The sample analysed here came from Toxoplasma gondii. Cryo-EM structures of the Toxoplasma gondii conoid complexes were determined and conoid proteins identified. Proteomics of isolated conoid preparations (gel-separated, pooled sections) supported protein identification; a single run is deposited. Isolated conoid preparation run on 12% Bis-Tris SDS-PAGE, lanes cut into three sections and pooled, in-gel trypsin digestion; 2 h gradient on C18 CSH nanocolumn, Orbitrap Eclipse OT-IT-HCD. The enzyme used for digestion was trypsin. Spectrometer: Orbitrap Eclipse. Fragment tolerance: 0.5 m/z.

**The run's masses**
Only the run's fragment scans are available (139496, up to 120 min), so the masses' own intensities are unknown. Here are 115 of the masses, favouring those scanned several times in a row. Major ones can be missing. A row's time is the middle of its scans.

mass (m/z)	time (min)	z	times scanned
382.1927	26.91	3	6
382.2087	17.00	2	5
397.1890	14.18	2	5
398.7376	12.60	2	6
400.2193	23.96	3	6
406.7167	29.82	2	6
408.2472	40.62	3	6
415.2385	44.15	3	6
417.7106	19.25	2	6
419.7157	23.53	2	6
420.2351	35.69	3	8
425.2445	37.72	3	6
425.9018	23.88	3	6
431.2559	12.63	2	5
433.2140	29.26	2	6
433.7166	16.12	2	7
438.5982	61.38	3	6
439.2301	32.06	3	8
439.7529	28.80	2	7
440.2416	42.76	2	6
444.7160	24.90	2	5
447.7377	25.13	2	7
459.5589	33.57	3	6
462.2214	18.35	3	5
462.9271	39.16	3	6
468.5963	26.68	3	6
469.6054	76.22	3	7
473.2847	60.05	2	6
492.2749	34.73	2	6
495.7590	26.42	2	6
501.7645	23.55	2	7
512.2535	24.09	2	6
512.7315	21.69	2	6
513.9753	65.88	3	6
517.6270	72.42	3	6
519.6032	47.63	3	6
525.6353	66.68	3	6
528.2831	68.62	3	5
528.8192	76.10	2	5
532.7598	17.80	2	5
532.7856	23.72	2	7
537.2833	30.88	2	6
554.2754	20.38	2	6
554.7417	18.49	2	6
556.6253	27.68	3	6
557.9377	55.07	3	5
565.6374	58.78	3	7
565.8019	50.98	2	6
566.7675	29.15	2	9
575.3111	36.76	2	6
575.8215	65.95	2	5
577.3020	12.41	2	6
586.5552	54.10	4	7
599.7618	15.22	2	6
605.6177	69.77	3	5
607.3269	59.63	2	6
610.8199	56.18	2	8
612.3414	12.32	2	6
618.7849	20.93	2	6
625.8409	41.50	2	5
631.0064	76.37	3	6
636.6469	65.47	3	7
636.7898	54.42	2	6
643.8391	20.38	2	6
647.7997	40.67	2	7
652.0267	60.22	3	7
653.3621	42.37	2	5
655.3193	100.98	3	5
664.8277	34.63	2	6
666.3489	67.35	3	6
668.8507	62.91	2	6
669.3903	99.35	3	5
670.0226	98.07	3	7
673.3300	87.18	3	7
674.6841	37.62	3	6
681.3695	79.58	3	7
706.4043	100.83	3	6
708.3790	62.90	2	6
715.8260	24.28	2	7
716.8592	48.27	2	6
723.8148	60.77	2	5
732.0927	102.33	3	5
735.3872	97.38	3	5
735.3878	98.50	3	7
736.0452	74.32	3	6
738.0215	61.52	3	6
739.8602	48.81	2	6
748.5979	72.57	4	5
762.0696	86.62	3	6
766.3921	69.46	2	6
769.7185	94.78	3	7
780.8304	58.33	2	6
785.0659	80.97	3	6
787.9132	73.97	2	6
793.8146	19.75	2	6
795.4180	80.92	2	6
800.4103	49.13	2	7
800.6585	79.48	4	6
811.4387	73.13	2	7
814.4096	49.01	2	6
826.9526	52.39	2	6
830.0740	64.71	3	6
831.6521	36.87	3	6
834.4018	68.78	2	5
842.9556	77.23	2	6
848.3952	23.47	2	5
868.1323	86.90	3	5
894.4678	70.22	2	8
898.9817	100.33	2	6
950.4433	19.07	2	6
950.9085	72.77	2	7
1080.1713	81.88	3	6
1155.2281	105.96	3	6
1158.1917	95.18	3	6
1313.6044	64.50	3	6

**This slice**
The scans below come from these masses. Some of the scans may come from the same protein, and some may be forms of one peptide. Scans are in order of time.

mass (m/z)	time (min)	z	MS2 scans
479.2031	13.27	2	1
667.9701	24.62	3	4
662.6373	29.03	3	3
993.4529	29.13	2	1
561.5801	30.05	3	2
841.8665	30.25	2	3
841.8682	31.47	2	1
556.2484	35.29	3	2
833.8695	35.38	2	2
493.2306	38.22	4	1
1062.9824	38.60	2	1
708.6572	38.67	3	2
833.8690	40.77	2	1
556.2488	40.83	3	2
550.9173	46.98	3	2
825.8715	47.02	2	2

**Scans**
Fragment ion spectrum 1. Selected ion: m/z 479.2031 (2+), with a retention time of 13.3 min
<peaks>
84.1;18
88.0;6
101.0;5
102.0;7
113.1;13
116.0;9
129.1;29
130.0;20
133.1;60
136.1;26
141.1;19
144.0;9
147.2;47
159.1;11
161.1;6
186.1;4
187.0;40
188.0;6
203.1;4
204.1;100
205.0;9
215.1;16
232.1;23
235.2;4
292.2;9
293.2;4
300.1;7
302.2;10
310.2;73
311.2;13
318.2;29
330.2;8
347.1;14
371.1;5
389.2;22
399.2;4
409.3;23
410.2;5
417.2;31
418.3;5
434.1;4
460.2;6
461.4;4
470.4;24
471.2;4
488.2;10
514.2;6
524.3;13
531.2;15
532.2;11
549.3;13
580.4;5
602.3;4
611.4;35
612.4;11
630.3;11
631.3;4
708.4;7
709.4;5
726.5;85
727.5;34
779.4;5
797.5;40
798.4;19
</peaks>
Marked peaks: [(147.2, "y1"), (310.2, "y2"), (409.3, "y3"), (524.3, "y4"), (611.4, "y5"), (726.5, "y6"), (797.5, "y7"), (399.2, "y7²⁺"), (232.1, "b2"), (347.1, "b3"), (434.1, "b4"), (549.3, "b5"), (129.1, "y1-H2O"), (292.2, "y2-H2O"), (708.4, "y6-H2O"), (779.4, "y7-H2O"), (330.2, "b3-NH3"), (531.2, "b5-H2O"), (630.3, "b6-H2O"), (133.1, "a1"), (204.1, "a2"), (470.4, "prec-H2O²⁺"), (136.1, "immonium Y"), (410.2, "y3 iso1"), (612.4, "y5 iso1"), (631.3, "b6-H2O iso1"), (727.5, "y6 iso1"), (798.4, "y7 iso1")]
First choice: C(+57.02)ADSDVYK
Chance of being right: 0.99

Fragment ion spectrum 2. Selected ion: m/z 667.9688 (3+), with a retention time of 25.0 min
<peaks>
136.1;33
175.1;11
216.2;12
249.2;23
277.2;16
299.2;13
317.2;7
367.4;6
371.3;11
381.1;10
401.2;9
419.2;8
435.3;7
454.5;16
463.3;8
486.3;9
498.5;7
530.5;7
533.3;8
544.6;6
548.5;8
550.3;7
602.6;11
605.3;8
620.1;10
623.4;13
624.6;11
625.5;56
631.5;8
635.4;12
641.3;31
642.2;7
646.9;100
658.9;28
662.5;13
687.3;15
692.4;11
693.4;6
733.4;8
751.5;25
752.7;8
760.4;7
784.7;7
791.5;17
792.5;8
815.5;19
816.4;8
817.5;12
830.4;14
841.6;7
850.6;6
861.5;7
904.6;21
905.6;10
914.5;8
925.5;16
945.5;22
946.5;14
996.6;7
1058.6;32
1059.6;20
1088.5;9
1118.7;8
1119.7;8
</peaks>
Marked peaks: [(175.1, "y1"), (550.3, "y4"), (687.3, "y5"), (815.5, "y6"), (925.5, "b8"), (463.3, "b8²⁺"), (1088.5, "b9"), (533.3, "y4-NH3"), (530.5, "y8-H2O²⁺"), (760.4, "b7-H2O"), (454.5, "b8-H2O²⁺"), (136.1, "immonium Y"), (816.4, "y6 iso1")]
First choice: YRDANASM(+15.99)YVQHDIM(+15.99)R
Chance of being right: 0.99

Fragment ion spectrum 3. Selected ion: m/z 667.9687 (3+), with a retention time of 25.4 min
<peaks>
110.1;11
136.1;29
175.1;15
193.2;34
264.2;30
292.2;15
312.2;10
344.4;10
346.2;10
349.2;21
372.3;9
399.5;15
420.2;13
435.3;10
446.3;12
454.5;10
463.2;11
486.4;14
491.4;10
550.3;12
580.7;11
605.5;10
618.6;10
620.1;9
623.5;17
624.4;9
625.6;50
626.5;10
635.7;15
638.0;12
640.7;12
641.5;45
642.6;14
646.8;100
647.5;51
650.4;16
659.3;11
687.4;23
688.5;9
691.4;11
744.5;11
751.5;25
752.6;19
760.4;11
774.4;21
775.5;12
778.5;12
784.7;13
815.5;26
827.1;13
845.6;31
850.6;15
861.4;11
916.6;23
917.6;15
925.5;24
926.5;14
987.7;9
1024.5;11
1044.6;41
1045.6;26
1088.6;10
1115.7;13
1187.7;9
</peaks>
Same precursor as scan 2 and at about the same time. The peaks in common include that scan's b8, b8²⁺, b9, y1, y4, y5 and y6.
Marked peaks: [(175.1, "y1"), (550.3, "y4"), (687.4, "y5"), (344.4, "y5²⁺"), (815.5, "y6"), (691.4, "b6"), (346.2, "b6²⁺"), (778.5, "b7"), (925.5, "b8"), (463.2, "b8²⁺"), (1088.6, "b9"), (1187.7, "b10"), (647.5, "y10-H2O²⁺"), (760.4, "b7-H2O"), (292.2, "a2"), (435.3, "y3 or b3"), (784.7, "y13²⁺ or b13²⁺"), (110.1, "immonium H"), (136.1, "immonium Y"), (688.5, "y5 iso1"), (926.5, "b8 iso1")]
First choice: YRDANASM(+15.99)YVQHDIM(+15.99)R
Chance of being right: 0.99

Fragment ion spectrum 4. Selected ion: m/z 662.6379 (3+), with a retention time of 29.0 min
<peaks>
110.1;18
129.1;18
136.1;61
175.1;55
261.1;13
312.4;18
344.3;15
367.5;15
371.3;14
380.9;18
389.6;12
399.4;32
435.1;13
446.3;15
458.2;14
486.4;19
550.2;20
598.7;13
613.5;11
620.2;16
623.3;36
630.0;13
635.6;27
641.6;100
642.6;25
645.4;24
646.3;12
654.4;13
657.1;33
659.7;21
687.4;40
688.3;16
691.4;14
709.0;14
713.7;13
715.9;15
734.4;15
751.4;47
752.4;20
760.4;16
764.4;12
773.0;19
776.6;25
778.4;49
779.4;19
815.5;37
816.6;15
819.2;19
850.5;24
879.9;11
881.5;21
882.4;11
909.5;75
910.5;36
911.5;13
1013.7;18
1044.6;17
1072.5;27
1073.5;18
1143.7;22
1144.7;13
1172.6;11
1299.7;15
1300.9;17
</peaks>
Against scan 3, this peptide measures about 15.99 Da lighter. Shared peaks include that scan's b6, b7, y1, y4, y5, y5²⁺ and y6. Moved by the same mass: that scan's b8 to 909.5, b9 to 1072.5.
Marked peaks: [(175.1, "y1"), (550.2, "y4"), (687.4, "y5"), (344.3, "y5²⁺"), (815.5, "y6"), (620.2, "b5"), (691.4, "b6"), (778.4, "b7"), (909.5, "b8"), (1072.5, "b9"), (1299.7, "b11"), (760.4, "b7-H2O"), (446.3, "b8-H2O²⁺"), (641.6, "b11-H2O²⁺"), (776.6, "y13²⁺ or b13²⁺"), (657.1, "prec-H2O³⁺"), (110.1, "immonium H"), (136.1, "immonium Y"), (688.3, "y5 iso1"), (779.4, "b7 iso1"), (816.6, "y6 iso1"), (910.5, "b8 iso1"), (1073.5, "b9 iso1")]
First choice: YRDANASMYVQHDIM(+15.99)R
Chance of being right: 0.99

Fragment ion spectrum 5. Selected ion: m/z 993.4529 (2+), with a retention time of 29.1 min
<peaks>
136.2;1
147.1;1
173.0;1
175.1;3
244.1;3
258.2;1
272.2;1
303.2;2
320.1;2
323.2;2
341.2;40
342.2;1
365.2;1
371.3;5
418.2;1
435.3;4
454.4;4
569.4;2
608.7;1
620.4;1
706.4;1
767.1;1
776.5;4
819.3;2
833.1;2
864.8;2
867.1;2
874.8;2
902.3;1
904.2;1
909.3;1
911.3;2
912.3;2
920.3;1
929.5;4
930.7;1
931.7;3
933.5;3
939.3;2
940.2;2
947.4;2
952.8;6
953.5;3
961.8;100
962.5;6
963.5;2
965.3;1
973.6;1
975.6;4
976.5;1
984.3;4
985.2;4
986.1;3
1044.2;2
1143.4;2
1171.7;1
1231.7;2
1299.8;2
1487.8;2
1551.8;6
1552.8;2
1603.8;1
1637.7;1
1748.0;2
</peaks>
Marked peaks: [(175.1, "y1"), (833.1, "b14²⁺")]
First choice: YRDANASMYVQHDIM(+15.99)R
Chance of being right: 0.90

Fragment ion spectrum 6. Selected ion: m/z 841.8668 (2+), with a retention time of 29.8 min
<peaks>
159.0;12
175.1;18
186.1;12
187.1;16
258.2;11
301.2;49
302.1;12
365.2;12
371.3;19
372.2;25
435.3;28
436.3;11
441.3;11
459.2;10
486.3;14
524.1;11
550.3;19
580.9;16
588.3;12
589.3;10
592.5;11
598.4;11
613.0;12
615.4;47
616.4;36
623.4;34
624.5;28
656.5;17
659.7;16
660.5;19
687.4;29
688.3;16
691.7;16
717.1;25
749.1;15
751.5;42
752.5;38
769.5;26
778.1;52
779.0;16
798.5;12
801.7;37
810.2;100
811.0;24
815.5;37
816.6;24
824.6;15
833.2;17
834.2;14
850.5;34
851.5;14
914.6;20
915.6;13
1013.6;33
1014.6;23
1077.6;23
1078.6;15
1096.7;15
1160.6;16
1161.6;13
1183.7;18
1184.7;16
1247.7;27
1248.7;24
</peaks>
Compared with scan 4, the neutral mass is about 303.17 Da lighter. Recurring here: that scan's y1, y4, y5 and y6. Moved by the same mass: that scan's b9 to 769.5 (b7 here).
Marked peaks: [(175.1, "y1"), (435.3, "y3"), (550.3, "y4"), (687.4, "y5"), (815.5, "y6"), (914.6, "y7"), (1077.6, "y8"), (613.0, "y9²⁺"), (656.5, "y10²⁺"), (749.1, "y12²⁺"), (187.1, "b2"), (301.2, "b3"), (372.2, "b4"), (459.2, "b5"), (769.5, "b7"), (798.5, "y6-NH3"), (441.3, "b5-H2O"), (588.3, "b6-H2O"), (751.5, "b7-H2O"), (850.5, "b8-H2O"), (159.0, "a2"), (833.2, "prec-H2O²⁺"), (436.3, "y3 iso1"), (688.3, "y5 iso1"), (816.6, "y6 iso1"), (851.5, "b8-H2O iso1"), (915.6, "y7 iso1"), (1078.6, "y8 iso1")]
First choice: DANASM(+15.99)YVQHDIM(+15.99)R
Chance of being right: 0.99

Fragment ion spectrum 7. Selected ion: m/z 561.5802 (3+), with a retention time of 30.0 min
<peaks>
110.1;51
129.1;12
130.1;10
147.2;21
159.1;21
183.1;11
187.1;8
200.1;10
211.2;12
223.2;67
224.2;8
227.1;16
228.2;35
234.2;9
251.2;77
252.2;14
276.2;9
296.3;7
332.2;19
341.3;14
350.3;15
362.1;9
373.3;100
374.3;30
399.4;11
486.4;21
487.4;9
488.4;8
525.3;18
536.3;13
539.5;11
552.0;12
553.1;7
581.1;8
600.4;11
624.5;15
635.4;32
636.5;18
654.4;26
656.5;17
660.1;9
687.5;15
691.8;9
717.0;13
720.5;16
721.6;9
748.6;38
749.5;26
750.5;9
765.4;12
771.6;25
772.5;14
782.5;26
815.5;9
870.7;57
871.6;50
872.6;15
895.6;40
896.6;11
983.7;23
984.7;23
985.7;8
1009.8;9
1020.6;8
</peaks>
Same neutral mass as scan 6, at another charge and at about the same time. The peaks in common include that scan's b2, y5, y6 and y10²⁺.
Marked peaks: [(687.5, "y5"), (815.5, "y6"), (539.5, "y8²⁺"), (656.5, "y10²⁺"), (691.8, "y11²⁺"), (748.6, "y12²⁺"), (187.1, "b2"), (159.1, "a2"), (110.1, "immonium H")]
First choice: DANASM(+15.99)YVQHDIM(+15.99)R
Chance of being right: 0.90

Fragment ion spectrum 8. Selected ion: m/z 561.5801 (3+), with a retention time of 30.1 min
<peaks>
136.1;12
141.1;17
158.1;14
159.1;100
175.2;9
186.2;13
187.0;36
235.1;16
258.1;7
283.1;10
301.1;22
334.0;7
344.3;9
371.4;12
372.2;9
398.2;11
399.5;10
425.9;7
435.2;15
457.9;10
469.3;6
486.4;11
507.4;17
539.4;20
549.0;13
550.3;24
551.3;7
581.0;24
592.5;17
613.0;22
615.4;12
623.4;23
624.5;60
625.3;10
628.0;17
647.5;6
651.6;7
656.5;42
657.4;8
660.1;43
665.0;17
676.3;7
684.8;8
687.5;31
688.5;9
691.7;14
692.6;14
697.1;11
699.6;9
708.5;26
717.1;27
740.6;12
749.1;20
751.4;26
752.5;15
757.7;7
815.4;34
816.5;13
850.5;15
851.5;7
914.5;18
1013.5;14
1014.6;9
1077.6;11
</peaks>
The same precursor as scan 7 and at about the same time. The peaks in common include that scan's b2, y5, y6, y8²⁺, y10²⁺ and y11²⁺.
Marked peaks: [(175.2, "y1"), (435.2, "y3"), (550.3, "y4"), (687.5, "y5"), (815.4, "y6"), (914.5, "y7"), (457.9, "y7²⁺"), (1077.6, "y8"), (539.4, "y8²⁺"), (613.0, "y9²⁺"), (656.5, "y10²⁺"), (691.7, "y11²⁺"), (749.1, "y12²⁺"), (187.0, "b2"), (301.1, "b3"), (624.5, "b11²⁺"), (158.1, "y1-NH3"), (647.5, "y10-H2O²⁺"), (283.1, "b3-H2O"), (425.9, "b8-H2O²⁺"), (159.1, "a2"), (344.3, "y5²⁺ or a4"), (136.1, "immonium Y"), (551.3, "y4 iso1"), (688.5, "y5 iso1"), (816.5, "y6 iso1")]
First choice: DANASM(+15.99)YVQHDIM(+15.99)R
Chance of being right: 0.99

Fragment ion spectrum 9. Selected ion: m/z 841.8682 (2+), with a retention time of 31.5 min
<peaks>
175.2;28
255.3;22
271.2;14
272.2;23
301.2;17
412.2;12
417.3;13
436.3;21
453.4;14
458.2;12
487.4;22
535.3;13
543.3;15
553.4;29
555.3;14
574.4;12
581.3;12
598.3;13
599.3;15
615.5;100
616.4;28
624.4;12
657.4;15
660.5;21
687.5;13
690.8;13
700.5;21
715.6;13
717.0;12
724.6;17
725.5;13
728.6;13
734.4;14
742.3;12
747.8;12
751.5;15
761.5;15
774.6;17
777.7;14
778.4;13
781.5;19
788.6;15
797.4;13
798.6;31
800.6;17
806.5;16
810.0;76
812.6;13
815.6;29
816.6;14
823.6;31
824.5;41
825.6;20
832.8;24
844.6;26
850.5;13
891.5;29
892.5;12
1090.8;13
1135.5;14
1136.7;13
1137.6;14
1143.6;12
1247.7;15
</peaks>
Same precursor as scan 6, but 2 min later. Recurring here: that scan's b3, y1, y5 and y6.
Marked peaks: [(175.2, "y1"), (687.5, "y5"), (815.6, "y6"), (301.2, "b3"), (417.3, "y3-H2O"), (797.4, "y6-H2O"), (798.6, "y6-NH3"), (850.5, "b8-H2O"), (816.6, "y6 iso1")]
First choice: DANASM(+15.99)YVQHDIM(+15.99)R
Chance of being right: 0.60
Other candidates: something else - 0.40

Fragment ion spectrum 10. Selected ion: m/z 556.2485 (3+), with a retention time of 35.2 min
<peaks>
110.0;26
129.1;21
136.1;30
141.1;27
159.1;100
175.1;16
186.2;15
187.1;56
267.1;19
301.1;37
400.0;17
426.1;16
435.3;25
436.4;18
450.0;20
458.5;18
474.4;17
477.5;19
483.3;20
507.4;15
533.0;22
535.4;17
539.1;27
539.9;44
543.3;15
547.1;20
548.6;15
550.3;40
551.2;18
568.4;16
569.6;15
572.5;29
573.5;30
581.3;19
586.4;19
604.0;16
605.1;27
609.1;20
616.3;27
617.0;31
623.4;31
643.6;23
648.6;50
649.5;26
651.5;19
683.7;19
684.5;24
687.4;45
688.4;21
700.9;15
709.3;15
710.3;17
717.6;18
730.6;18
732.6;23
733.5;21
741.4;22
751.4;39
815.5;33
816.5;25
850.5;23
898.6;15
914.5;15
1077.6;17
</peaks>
Against scan 8, this peptide measures about 15.99 Da lighter. The peaks in common include that scan's b3, y1, y3, y4, y5, y6, y7 and y8. Moved by the same mass, divided by the ion's charge: that scan's b11²⁺ to 617.0, y9²⁺ to 605.1, y10²⁺ to 648.6.
Marked peaks: [(175.1, "y1"), (435.3, "y3"), (550.3, "y4"), (687.4, "y5"), (815.5, "y6"), (914.5, "y7"), (1077.6, "y8"), (605.1, "y9²⁺"), (648.6, "y10²⁺"), (187.1, "b2"), (301.1, "b3"), (617.0, "b11²⁺"), (159.1, "a2"), (110.0, "immonium H"), (136.1, "immonium Y"), (551.2, "y4 iso1"), (688.4, "y5 iso1")]
First choice: DANASMYVQHDIM(+15.99)R
Chance of being right: 0.99

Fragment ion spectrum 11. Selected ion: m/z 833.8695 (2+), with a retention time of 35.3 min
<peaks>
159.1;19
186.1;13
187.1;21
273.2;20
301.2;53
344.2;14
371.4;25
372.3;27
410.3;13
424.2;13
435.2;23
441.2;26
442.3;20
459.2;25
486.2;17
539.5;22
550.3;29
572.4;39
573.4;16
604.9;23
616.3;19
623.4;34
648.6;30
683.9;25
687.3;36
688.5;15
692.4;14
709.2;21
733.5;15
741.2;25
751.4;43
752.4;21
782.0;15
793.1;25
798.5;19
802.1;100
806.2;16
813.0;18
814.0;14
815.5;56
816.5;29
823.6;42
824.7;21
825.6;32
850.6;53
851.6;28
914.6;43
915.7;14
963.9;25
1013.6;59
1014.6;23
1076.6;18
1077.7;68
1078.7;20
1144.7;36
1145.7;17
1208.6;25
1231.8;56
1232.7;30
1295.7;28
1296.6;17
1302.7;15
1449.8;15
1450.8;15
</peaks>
The same neutral mass as scan 10, in a different charge state and at about the same time. The peaks in common include that scan's y3, y4, y5, y6, y7, y8, y9²⁺ and y10²⁺.
Marked peaks: [(435.2, "y3"), (550.3, "y4"), (687.3, "y5"), (815.5, "y6"), (914.6, "y7"), (1077.7, "y8"), (539.5, "y8²⁺"), (1208.6, "y9"), (604.9, "y9²⁺"), (1295.7, "y10"), (648.6, "y10²⁺"), (683.9, "y11²⁺"), (741.2, "y12²⁺"), (187.1, "b2"), (301.2, "b3"), (372.3, "b4"), (459.2, "b5"), (798.5, "y6-NH3"), (441.2, "b5-H2O"), (572.4, "b6-H2O"), (159.1, "a2"), (273.2, "a3"), (344.2, "a4"), (573.4, "b6-H2O iso1"), (688.5, "y5 iso1"), (816.5, "y6 iso1"), (915.7, "y7 iso1"), (1078.7, "y8 iso1"), (1296.6, "y10 iso1")]
First choice: DANASMYVQHDIM(+15.99)R
Chance of being right: 0.99

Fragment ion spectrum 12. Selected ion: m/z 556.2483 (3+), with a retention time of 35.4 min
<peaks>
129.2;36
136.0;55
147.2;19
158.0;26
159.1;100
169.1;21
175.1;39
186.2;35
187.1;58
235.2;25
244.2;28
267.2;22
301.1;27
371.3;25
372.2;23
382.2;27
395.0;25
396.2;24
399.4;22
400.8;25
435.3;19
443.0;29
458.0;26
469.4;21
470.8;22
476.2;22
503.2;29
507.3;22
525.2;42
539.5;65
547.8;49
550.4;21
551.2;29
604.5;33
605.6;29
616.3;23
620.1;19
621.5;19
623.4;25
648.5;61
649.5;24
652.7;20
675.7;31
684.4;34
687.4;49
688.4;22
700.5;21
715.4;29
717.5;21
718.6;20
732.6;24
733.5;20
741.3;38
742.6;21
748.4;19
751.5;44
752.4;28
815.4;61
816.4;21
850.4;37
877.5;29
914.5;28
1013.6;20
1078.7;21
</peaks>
The same precursor as scan 10 and at about the same time. The peaks in common include scan 10's b2, b3, y1, y3, y5, y6, y7 and y10²⁺.
Marked peaks: [(175.1, "y1"), (435.3, "y3"), (687.4, "y5"), (815.4, "y6"), (914.5, "y7"), (458.0, "y7²⁺"), (539.5, "y8²⁺"), (648.5, "y10²⁺"), (741.3, "y12²⁺"), (187.1, "b2"), (301.1, "b3"), (169.1, "b2-H2O"), (159.1, "a2"), (136.0, "immonium Y"), (688.4, "y5 iso1"), (816.4, "y6 iso1")]
First choice: DANASMYVQHDIM(+15.99)R
Chance of being right: 0.99

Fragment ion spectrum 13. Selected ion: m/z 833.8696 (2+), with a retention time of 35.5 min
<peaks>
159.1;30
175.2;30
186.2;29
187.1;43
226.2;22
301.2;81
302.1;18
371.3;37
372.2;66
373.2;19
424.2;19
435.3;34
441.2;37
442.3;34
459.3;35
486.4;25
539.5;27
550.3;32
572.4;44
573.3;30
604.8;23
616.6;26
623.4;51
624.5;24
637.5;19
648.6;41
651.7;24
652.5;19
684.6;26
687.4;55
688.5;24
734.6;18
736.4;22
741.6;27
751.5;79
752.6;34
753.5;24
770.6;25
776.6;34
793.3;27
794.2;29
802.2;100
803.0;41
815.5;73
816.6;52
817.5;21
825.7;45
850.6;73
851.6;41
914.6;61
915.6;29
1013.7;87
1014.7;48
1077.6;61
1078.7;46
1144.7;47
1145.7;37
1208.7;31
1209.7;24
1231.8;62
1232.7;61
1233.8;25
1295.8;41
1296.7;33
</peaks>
Same precursor as scan 11 and at about the same time. The peaks in common include scan 11's y6, y7, y8, y8²⁺, y9, y9²⁺, y10 and y10²⁺.
Marked peaks: [(175.2, "y1"), (435.3, "y3"), (550.3, "y4"), (687.4, "y5"), (815.5, "y6"), (914.6, "y7"), (1077.6, "y8"), (539.5, "y8²⁺"), (1208.7, "y9"), (604.8, "y9²⁺"), (1295.8, "y10"), (648.6, "y10²⁺"), (776.6, "y13²⁺"), (187.1, "b2"), (301.2, "b3"), (372.2, "b4"), (459.3, "b5"), (441.2, "b5-H2O"), (572.4, "b6-H2O"), (736.4, "b7-NH3"), (159.1, "a2"), (373.2, "b4 iso1"), (688.5, "y5 iso1"), (915.6, "y7 iso1"), (1078.7, "y8 iso1"), (1209.7, "y9 iso1"), (1296.7, "y10 iso1")]
First choice: DANASMYVQHDIM(+15.99)R
Chance of being right: 0.99

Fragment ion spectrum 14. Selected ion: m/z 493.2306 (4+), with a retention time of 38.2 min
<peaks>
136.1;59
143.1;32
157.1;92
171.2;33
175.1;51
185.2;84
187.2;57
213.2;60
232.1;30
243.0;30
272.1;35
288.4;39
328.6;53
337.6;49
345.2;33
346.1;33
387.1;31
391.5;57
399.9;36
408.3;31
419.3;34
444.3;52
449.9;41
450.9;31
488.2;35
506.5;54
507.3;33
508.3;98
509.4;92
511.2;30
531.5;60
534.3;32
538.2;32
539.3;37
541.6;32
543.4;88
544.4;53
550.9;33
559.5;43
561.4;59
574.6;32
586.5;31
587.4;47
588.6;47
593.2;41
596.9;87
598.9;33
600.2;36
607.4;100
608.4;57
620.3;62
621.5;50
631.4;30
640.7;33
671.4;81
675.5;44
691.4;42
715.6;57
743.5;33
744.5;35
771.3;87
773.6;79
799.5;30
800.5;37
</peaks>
Compared with scan 4, this peptide measures about 16.00 Da lighter. The peaks in common include that scan's b5, b6 and y1. Moved by the same mass: that scan's y4 to 534.3, y5 to 671.4, y6 to 799.5.
Marked peaks: [(175.1, "y1"), (419.3, "y3"), (534.3, "y4"), (671.4, "y5"), (799.5, "y6"), (531.5, "y8²⁺"), (596.9, "y9²⁺"), (620.3, "b5"), (691.4, "b6"), (586.5, "b10²⁺"), (136.1, "immonium Y")]
First choice: YRDANASMYVQHDIMR
Chance of being right: 0.99

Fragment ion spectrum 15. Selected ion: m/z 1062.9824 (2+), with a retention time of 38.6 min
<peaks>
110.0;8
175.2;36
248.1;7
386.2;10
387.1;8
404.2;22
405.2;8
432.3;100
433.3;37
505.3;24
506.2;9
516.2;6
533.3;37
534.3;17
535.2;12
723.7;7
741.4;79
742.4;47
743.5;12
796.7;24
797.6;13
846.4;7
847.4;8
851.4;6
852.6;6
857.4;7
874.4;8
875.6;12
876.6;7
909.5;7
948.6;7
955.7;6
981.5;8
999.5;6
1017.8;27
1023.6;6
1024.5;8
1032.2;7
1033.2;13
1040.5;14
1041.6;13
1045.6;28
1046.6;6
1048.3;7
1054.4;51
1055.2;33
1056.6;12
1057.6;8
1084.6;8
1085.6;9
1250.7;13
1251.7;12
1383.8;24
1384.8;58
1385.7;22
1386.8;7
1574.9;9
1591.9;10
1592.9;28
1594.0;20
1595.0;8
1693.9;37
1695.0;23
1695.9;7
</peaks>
Marked peaks: [(175.2, "y1"), (432.3, "y4"), (741.4, "y7"), (1040.5, "y10"), (1250.7, "y12"), (1591.9, "y15"), (796.7, "y15²⁺"), (248.1, "b2"), (404.2, "b3"), (533.3, "b4"), (874.4, "b7"), (1084.6, "b9"), (1383.8, "b12"), (875.6, "b16²⁺"), (1023.6, "y10-NH3"), (1574.9, "y15-NH3"), (386.2, "b3-H2O"), (516.2, "b4-NH3"), (857.4, "b7-NH3"), (505.3, "a4"), (846.4, "a7"), (1056.6, "a9"), (1054.4, "prec-NH3²⁺"), (405.2, "b3 iso1"), (433.3, "y4 iso1"), (534.3, "b4 iso1"), (742.4, "y7 iso1")]
First choice: SC(+57.02)REPPFPLPSDGHDGAER isolated at M+1
Chance of being right: 0.99

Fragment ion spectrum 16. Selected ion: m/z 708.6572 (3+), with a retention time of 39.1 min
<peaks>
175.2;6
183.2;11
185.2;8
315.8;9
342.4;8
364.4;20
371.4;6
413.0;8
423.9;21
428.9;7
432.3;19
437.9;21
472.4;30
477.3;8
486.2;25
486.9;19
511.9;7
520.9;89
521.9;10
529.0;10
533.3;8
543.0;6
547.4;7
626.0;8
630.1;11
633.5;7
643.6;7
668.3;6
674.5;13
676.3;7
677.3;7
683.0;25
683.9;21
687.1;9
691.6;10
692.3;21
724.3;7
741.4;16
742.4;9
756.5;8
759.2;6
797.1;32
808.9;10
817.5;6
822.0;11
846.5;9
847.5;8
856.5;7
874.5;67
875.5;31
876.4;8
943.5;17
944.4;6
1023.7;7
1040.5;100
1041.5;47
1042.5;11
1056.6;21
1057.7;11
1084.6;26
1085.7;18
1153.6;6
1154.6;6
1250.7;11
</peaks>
Marked peaks: [(175.2, "y1"), (432.3, "y4"), (547.4, "y5"), (741.4, "y7"), (371.4, "y7²⁺"), (943.5, "y9"), (472.4, "y9²⁺"), (1040.5, "y10"), (520.9, "y10²⁺"), (1153.6, "y11"), (1250.7, "y12"), (533.3, "b4"), (315.8, "b5²⁺"), (364.4, "b6²⁺"), (874.5, "b7"), (437.9, "b7²⁺"), (486.2, "b8²⁺"), (1084.6, "b9"), (543.0, "b9²⁺"), (692.3, "b12²⁺"), (724.3, "y7-NH3"), (511.9, "y10-H2O²⁺"), (846.5, "a7"), (742.4, "y7 iso1"), (944.4, "y9 iso1"), (1041.5, "y10 iso1"), (1085.7, "b9 iso1")]
First choice: SC(+57.02)REPPFPLPSDGHDGAER
Chance of being right: 0.99

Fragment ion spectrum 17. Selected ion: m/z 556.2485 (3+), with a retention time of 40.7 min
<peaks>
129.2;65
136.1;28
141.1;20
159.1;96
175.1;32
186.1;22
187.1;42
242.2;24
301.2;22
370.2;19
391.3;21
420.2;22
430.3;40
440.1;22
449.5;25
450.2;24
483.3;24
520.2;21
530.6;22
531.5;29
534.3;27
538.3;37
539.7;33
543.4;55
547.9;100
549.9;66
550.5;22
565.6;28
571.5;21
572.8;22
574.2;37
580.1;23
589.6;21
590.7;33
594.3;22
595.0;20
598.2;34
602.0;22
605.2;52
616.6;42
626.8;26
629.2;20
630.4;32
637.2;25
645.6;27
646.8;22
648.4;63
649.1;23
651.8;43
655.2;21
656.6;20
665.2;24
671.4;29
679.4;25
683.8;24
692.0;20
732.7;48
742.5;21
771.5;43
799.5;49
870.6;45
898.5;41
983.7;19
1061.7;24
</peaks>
Same precursor as scan 10, but 6 min later. A modification may sit on another residue here, which would move the fragments between the two sites. Shared peaks include scan 10's b2, b3, y1, y9²⁺ and y10²⁺.
Marked peaks: [(175.1, "y1"), (534.3, "y4"), (671.4, "y5"), (799.5, "y6"), (898.5, "y7"), (1061.7, "y8"), (531.5, "y8²⁺"), (605.2, "y9²⁺"), (648.4, "y10²⁺"), (683.8, "y11²⁺"), (187.1, "b2"), (301.2, "b3"), (159.1, "a2"), (550.5, "prec-H2O³⁺"), (136.1, "immonium Y")]
First choice: DANASM(+15.99)YVQHDIMR
Chance of being right: 0.99

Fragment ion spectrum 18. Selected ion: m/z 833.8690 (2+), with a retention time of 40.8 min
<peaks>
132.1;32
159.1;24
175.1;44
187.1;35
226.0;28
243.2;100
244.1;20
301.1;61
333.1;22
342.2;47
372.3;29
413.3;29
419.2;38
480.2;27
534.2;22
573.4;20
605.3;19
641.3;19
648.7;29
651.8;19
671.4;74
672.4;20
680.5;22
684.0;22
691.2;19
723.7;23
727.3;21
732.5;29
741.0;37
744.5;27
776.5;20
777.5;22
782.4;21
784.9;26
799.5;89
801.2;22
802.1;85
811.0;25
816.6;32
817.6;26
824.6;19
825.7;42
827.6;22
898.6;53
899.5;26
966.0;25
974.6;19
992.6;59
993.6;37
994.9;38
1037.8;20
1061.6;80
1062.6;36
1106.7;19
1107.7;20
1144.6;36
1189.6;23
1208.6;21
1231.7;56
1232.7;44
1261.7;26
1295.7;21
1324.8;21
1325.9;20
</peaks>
Same neutral mass as scan 10, at another charge, but 6 min later. A modification may sit on another residue here, which would move the fragments between the two sites. Recurring here: scan 10's b2, b3 and y1.
Marked peaks: [(175.1, "y1"), (419.2, "y3"), (534.2, "y4"), (671.4, "y5"), (799.5, "y6"), (898.6, "y7"), (1061.6, "y8"), (1208.6, "y9"), (1295.7, "y10"), (684.0, "y11²⁺"), (741.0, "y12²⁺"), (776.5, "y13²⁺"), (187.1, "b2"), (301.1, "b3"), (372.3, "b4"), (782.4, "y6-NH3"), (159.1, "a2"), (672.4, "y5 iso1"), (899.5, "y7 iso1"), (1062.6, "y8 iso1")]
First choice: DANASM(+15.99)YVQHDIMR
Chance of being right: 0.99

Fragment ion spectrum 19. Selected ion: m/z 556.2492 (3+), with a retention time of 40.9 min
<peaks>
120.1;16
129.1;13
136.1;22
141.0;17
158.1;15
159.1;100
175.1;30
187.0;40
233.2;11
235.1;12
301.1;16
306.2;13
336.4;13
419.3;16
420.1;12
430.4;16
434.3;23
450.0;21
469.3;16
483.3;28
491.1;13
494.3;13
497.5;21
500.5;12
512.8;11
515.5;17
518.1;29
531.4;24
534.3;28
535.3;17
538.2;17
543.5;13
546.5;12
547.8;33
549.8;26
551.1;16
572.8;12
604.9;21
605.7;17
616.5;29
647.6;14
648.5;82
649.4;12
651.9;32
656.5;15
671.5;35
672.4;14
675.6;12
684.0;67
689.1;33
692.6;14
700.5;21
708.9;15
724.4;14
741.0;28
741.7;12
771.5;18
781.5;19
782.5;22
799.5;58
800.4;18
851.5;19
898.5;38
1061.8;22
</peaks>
The same neutral mass as scan 13, in a different charge state, but 5 min later. A modification may sit on another residue here, which would move the fragments between the two sites. The peaks in common include that scan's b2, b3, y1, y9²⁺ and y10²⁺.
Marked peaks: [(175.1, "y1"), (306.2, "y2"), (419.3, "y3"), (534.3, "y4"), (671.5, "y5"), (336.4, "y5²⁺"), (799.5, "y6"), (898.5, "y7"), (450.0, "y7²⁺"), (1061.8, "y8"), (531.4, "y8²⁺"), (604.9, "y9²⁺"), (648.5, "y10²⁺"), (684.0, "y11²⁺"), (741.0, "y12²⁺"), (187.0, "b2"), (301.1, "b3"), (158.1, "y1-NH3"), (159.1, "a2"), (136.1, "immonium Y"), (672.4, "y5 iso1"), (800.4, "y6 iso1")]
First choice: DANASM(+15.99)YVQHDIMR
Chance of being right: 0.99

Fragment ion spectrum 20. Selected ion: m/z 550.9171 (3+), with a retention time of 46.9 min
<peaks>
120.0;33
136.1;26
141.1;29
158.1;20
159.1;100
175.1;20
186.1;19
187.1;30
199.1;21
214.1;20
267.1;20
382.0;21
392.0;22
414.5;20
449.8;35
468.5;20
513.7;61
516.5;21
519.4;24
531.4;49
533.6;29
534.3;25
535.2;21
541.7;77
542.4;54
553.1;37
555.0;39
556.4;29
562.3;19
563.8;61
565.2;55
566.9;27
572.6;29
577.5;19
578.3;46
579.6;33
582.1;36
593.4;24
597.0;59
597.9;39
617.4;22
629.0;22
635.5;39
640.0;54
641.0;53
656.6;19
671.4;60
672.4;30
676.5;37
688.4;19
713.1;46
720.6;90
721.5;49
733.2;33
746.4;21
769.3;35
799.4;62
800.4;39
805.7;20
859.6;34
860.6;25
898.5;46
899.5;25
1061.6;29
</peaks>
Against scan 12, the neutral mass is about 15.99 Da lighter. Shared peaks include that scan's b2 and y1. Shifted by that mass, divided by the ion's charge: scan 12's y5 to 671.4, y6 to 799.4, y7 to 898.5, y7²⁺ to 449.8, y8²⁺ to 531.4.
Marked peaks: [(175.1, "y1"), (534.3, "y4"), (671.4, "y5"), (799.4, "y6"), (898.5, "y7"), (449.8, "y7²⁺"), (1061.6, "y8"), (531.4, "y8²⁺"), (597.0, "y9²⁺"), (733.2, "y12²⁺"), (187.1, "b2"), (158.1, "y1-NH3"), (159.1, "a2"), (562.3, "a6"), (136.1, "immonium Y"), (672.4, "y5 iso1"), (800.4, "y6 iso1"), (899.5, "y7 iso1")]
First choice: DANASMYVQHDIMR
Chance of being right: 0.99

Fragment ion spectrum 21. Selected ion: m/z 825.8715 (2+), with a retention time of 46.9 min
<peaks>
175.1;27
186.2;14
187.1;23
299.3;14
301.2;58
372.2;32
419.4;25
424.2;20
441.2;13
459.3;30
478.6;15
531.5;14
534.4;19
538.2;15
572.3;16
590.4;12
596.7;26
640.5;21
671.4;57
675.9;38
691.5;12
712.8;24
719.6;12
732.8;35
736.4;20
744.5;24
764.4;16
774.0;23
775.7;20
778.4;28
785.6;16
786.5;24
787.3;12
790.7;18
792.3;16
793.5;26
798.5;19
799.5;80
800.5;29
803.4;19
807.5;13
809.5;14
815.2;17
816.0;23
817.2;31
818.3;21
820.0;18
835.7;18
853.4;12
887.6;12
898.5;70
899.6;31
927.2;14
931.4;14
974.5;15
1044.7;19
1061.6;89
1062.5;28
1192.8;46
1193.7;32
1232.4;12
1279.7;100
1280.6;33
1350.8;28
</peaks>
Same neutral mass as scan 20, at another charge and at about the same time. Shared peaks include scan 20's y1, y4, y5, y6, y7, y8, y8²⁺ and y12²⁺.
Marked peaks: [(175.1, "y1"), (419.4, "y3"), (534.4, "y4"), (671.4, "y5"), (799.5, "y6"), (898.5, "y7"), (1061.6, "y8"), (531.5, "y8²⁺"), (1192.8, "y9"), (1279.7, "y10"), (640.5, "y10²⁺"), (1350.8, "y11"), (675.9, "y11²⁺"), (732.8, "y12²⁺"), (187.1, "b2"), (301.2, "b3"), (372.2, "b4"), (459.3, "b5"), (590.4, "b6"), (441.2, "b5-H2O"), (572.3, "b6-H2O"), (736.4, "b7-NH3"), (817.2, "prec-H2O²⁺"), (800.5, "y6 iso1"), (899.6, "y7 iso1"), (1062.5, "y8 iso1"), (1193.7, "y9 iso1"), (1280.6, "y10 iso1")]
First choice: DANASMYVQHDIMR
Chance of being right: 0.99

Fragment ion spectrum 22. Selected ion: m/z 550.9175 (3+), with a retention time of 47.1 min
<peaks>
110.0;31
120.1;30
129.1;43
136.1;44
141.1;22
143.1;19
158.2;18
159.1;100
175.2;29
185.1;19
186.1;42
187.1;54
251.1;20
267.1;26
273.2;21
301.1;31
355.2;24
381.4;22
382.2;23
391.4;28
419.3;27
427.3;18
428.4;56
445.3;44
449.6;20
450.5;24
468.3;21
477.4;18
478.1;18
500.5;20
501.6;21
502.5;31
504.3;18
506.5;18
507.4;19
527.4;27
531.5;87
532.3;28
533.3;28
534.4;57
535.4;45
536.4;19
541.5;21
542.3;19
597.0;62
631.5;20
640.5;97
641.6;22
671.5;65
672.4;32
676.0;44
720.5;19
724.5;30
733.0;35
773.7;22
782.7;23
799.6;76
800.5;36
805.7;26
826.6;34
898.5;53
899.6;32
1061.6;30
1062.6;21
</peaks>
The same precursor as scan 20 and at about the same time. The peaks in common include that scan's y4, y5, y6, y7, y8, y8²⁺, y9²⁺ and y12²⁺.
Marked peaks: [(175.2, "y1"), (419.3, "y3"), (534.4, "y4"), (671.5, "y5"), (799.6, "y6"), (898.5, "y7"), (1061.6, "y8"), (531.5, "y8²⁺"), (597.0, "y9²⁺"), (640.5, "y10²⁺"), (676.0, "y11²⁺"), (733.0, "y12²⁺"), (187.1, "b2"), (301.1, "b3"), (158.2, "y1-NH3"), (631.5, "y10-H2O²⁺"), (159.1, "a2"), (273.2, "a3"), (110.0, "immonium H"), (136.1, "immonium Y"), (672.4, "y5 iso1"), (800.5, "y6 iso1"), (899.6, "y7 iso1"), (1062.6, "y8 iso1")]
First choice: DANASMYVQHDIMR
Chance of being right: 0.99

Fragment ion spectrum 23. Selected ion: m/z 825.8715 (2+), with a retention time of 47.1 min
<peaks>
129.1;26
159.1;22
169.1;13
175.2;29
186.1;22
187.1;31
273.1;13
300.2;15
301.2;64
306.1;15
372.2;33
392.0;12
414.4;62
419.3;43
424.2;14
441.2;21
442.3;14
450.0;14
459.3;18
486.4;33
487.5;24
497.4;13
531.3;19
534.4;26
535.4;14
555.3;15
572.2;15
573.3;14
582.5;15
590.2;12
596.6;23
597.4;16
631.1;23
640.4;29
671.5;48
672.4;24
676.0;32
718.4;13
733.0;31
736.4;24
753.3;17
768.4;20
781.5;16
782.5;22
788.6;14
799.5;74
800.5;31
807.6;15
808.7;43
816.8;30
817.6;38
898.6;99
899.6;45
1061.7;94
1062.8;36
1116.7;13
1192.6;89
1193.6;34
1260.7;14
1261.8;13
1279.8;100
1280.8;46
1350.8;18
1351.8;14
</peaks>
The same precursor as scan 21 and at about the same time. The peaks in common include scan 21's y8, y8²⁺, y9, y10, y10²⁺, y11, y11²⁺ and y12²⁺.
Marked peaks: [(175.2, "y1"), (306.1, "y2"), (419.3, "y3"), (534.4, "y4"), (671.5, "y5"), (799.5, "y6"), (898.6, "y7"), (450.0, "y7²⁺"), (1061.7, "y8"), (531.3, "y8²⁺"), (1192.6, "y9"), (1279.8, "y10"), (640.4, "y10²⁺"), (1350.8, "y11"), (676.0, "y11²⁺"), (733.0, "y12²⁺"), (768.4, "y13²⁺"), (187.1, "b2"), (301.2, "b3"), (372.2, "b4"), (459.3, "b5"), (590.2, "b6"), (753.3, "b7"), (781.5, "y6-H2O"), (782.5, "y6-NH3"), (169.1, "b2-H2O"), (441.2, "b5-H2O"), (572.2, "b6-H2O"), (736.4, "b7-NH3"), (159.1, "a2"), (273.1, "a3"), (816.8, "prec-H2O²⁺"), (672.4, "y5 iso1"), (800.5, "y6 iso1"), (899.6, "y7 iso1"), (1062.8, "y8 iso1"), (1193.6, "y9 iso1"), (1280.8, "y10 iso1"), (1351.8, "y11 iso1")]
First choice: DANASMYVQHDIMR
Chance of being right: 0.99

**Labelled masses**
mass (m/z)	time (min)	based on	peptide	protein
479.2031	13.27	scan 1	C(+57.02)ADSDVYK	Uncharacterized protein (A0A125YLZ6)
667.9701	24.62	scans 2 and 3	YRDANASM(+15.99)YVQHDIM(+15.99)R	Uncharacterized protein (A0A125YLZ6)
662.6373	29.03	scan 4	YRDANASMYVQHDIM(+15.99)R	Uncharacterized protein (A0A125YLZ6)
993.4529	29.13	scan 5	YRDANASMYVQHDIM(+15.99)R	Uncharacterized protein (A0A125YLZ6)
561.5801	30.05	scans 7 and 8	DANASM(+15.99)YVQHDIM(+15.99)R	Uncharacterized protein (A0A125YLZ6)
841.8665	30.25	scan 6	DANASM(+15.99)YVQHDIM(+15.99)R	Uncharacterized protein (A0A125YLZ6)
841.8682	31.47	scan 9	DANASM(+15.99)YVQHDIM(+15.99)R (uncertain)	Uncharacterized protein (A0A125YLZ6), if the peptide is right
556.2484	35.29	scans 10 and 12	DANASMYVQHDIM(+15.99)R	Uncharacterized protein (A0A125YLZ6)
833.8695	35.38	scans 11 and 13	DANASMYVQHDIM(+15.99)R	Uncharacterized protein (A0A125YLZ6)
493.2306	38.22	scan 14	YRDANASMYVQHDIMR	Uncharacterized protein (A0A125YLZ6)
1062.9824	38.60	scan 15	SC(+57.02)REPPFPLPSDGHDGAER isolated at M+1	Uncharacterized protein (A0A125YLZ6)
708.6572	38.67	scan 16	SC(+57.02)REPPFPLPSDGHDGAER	Uncharacterized protein (A0A125YLZ6)
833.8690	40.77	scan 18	DANASM(+15.99)YVQHDIMR	Uncharacterized protein (A0A125YLZ6)
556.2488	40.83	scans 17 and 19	DANASM(+15.99)YVQHDIMR	Uncharacterized protein (A0A125YLZ6)
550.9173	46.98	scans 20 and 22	DANASMYVQHDIMR	Uncharacterized protein (A0A125YLZ6)
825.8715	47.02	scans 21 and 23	DANASMYVQHDIMR	Uncharacterized protein (A0A125YLZ6)

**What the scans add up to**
- Scans 1, 2, 3, 4, 5, 6, 7, 8, 10, 11, 12, 13, 14, 15, 16, 17, 18, 19, 20, 21, 22 and 23: 4 peptides of Uncharacterized protein (TGME49_266630, A0A125YLZ6). These scans cover residues 141-156 and 159-185 of its 582 residues. Scan 9 may belong here too.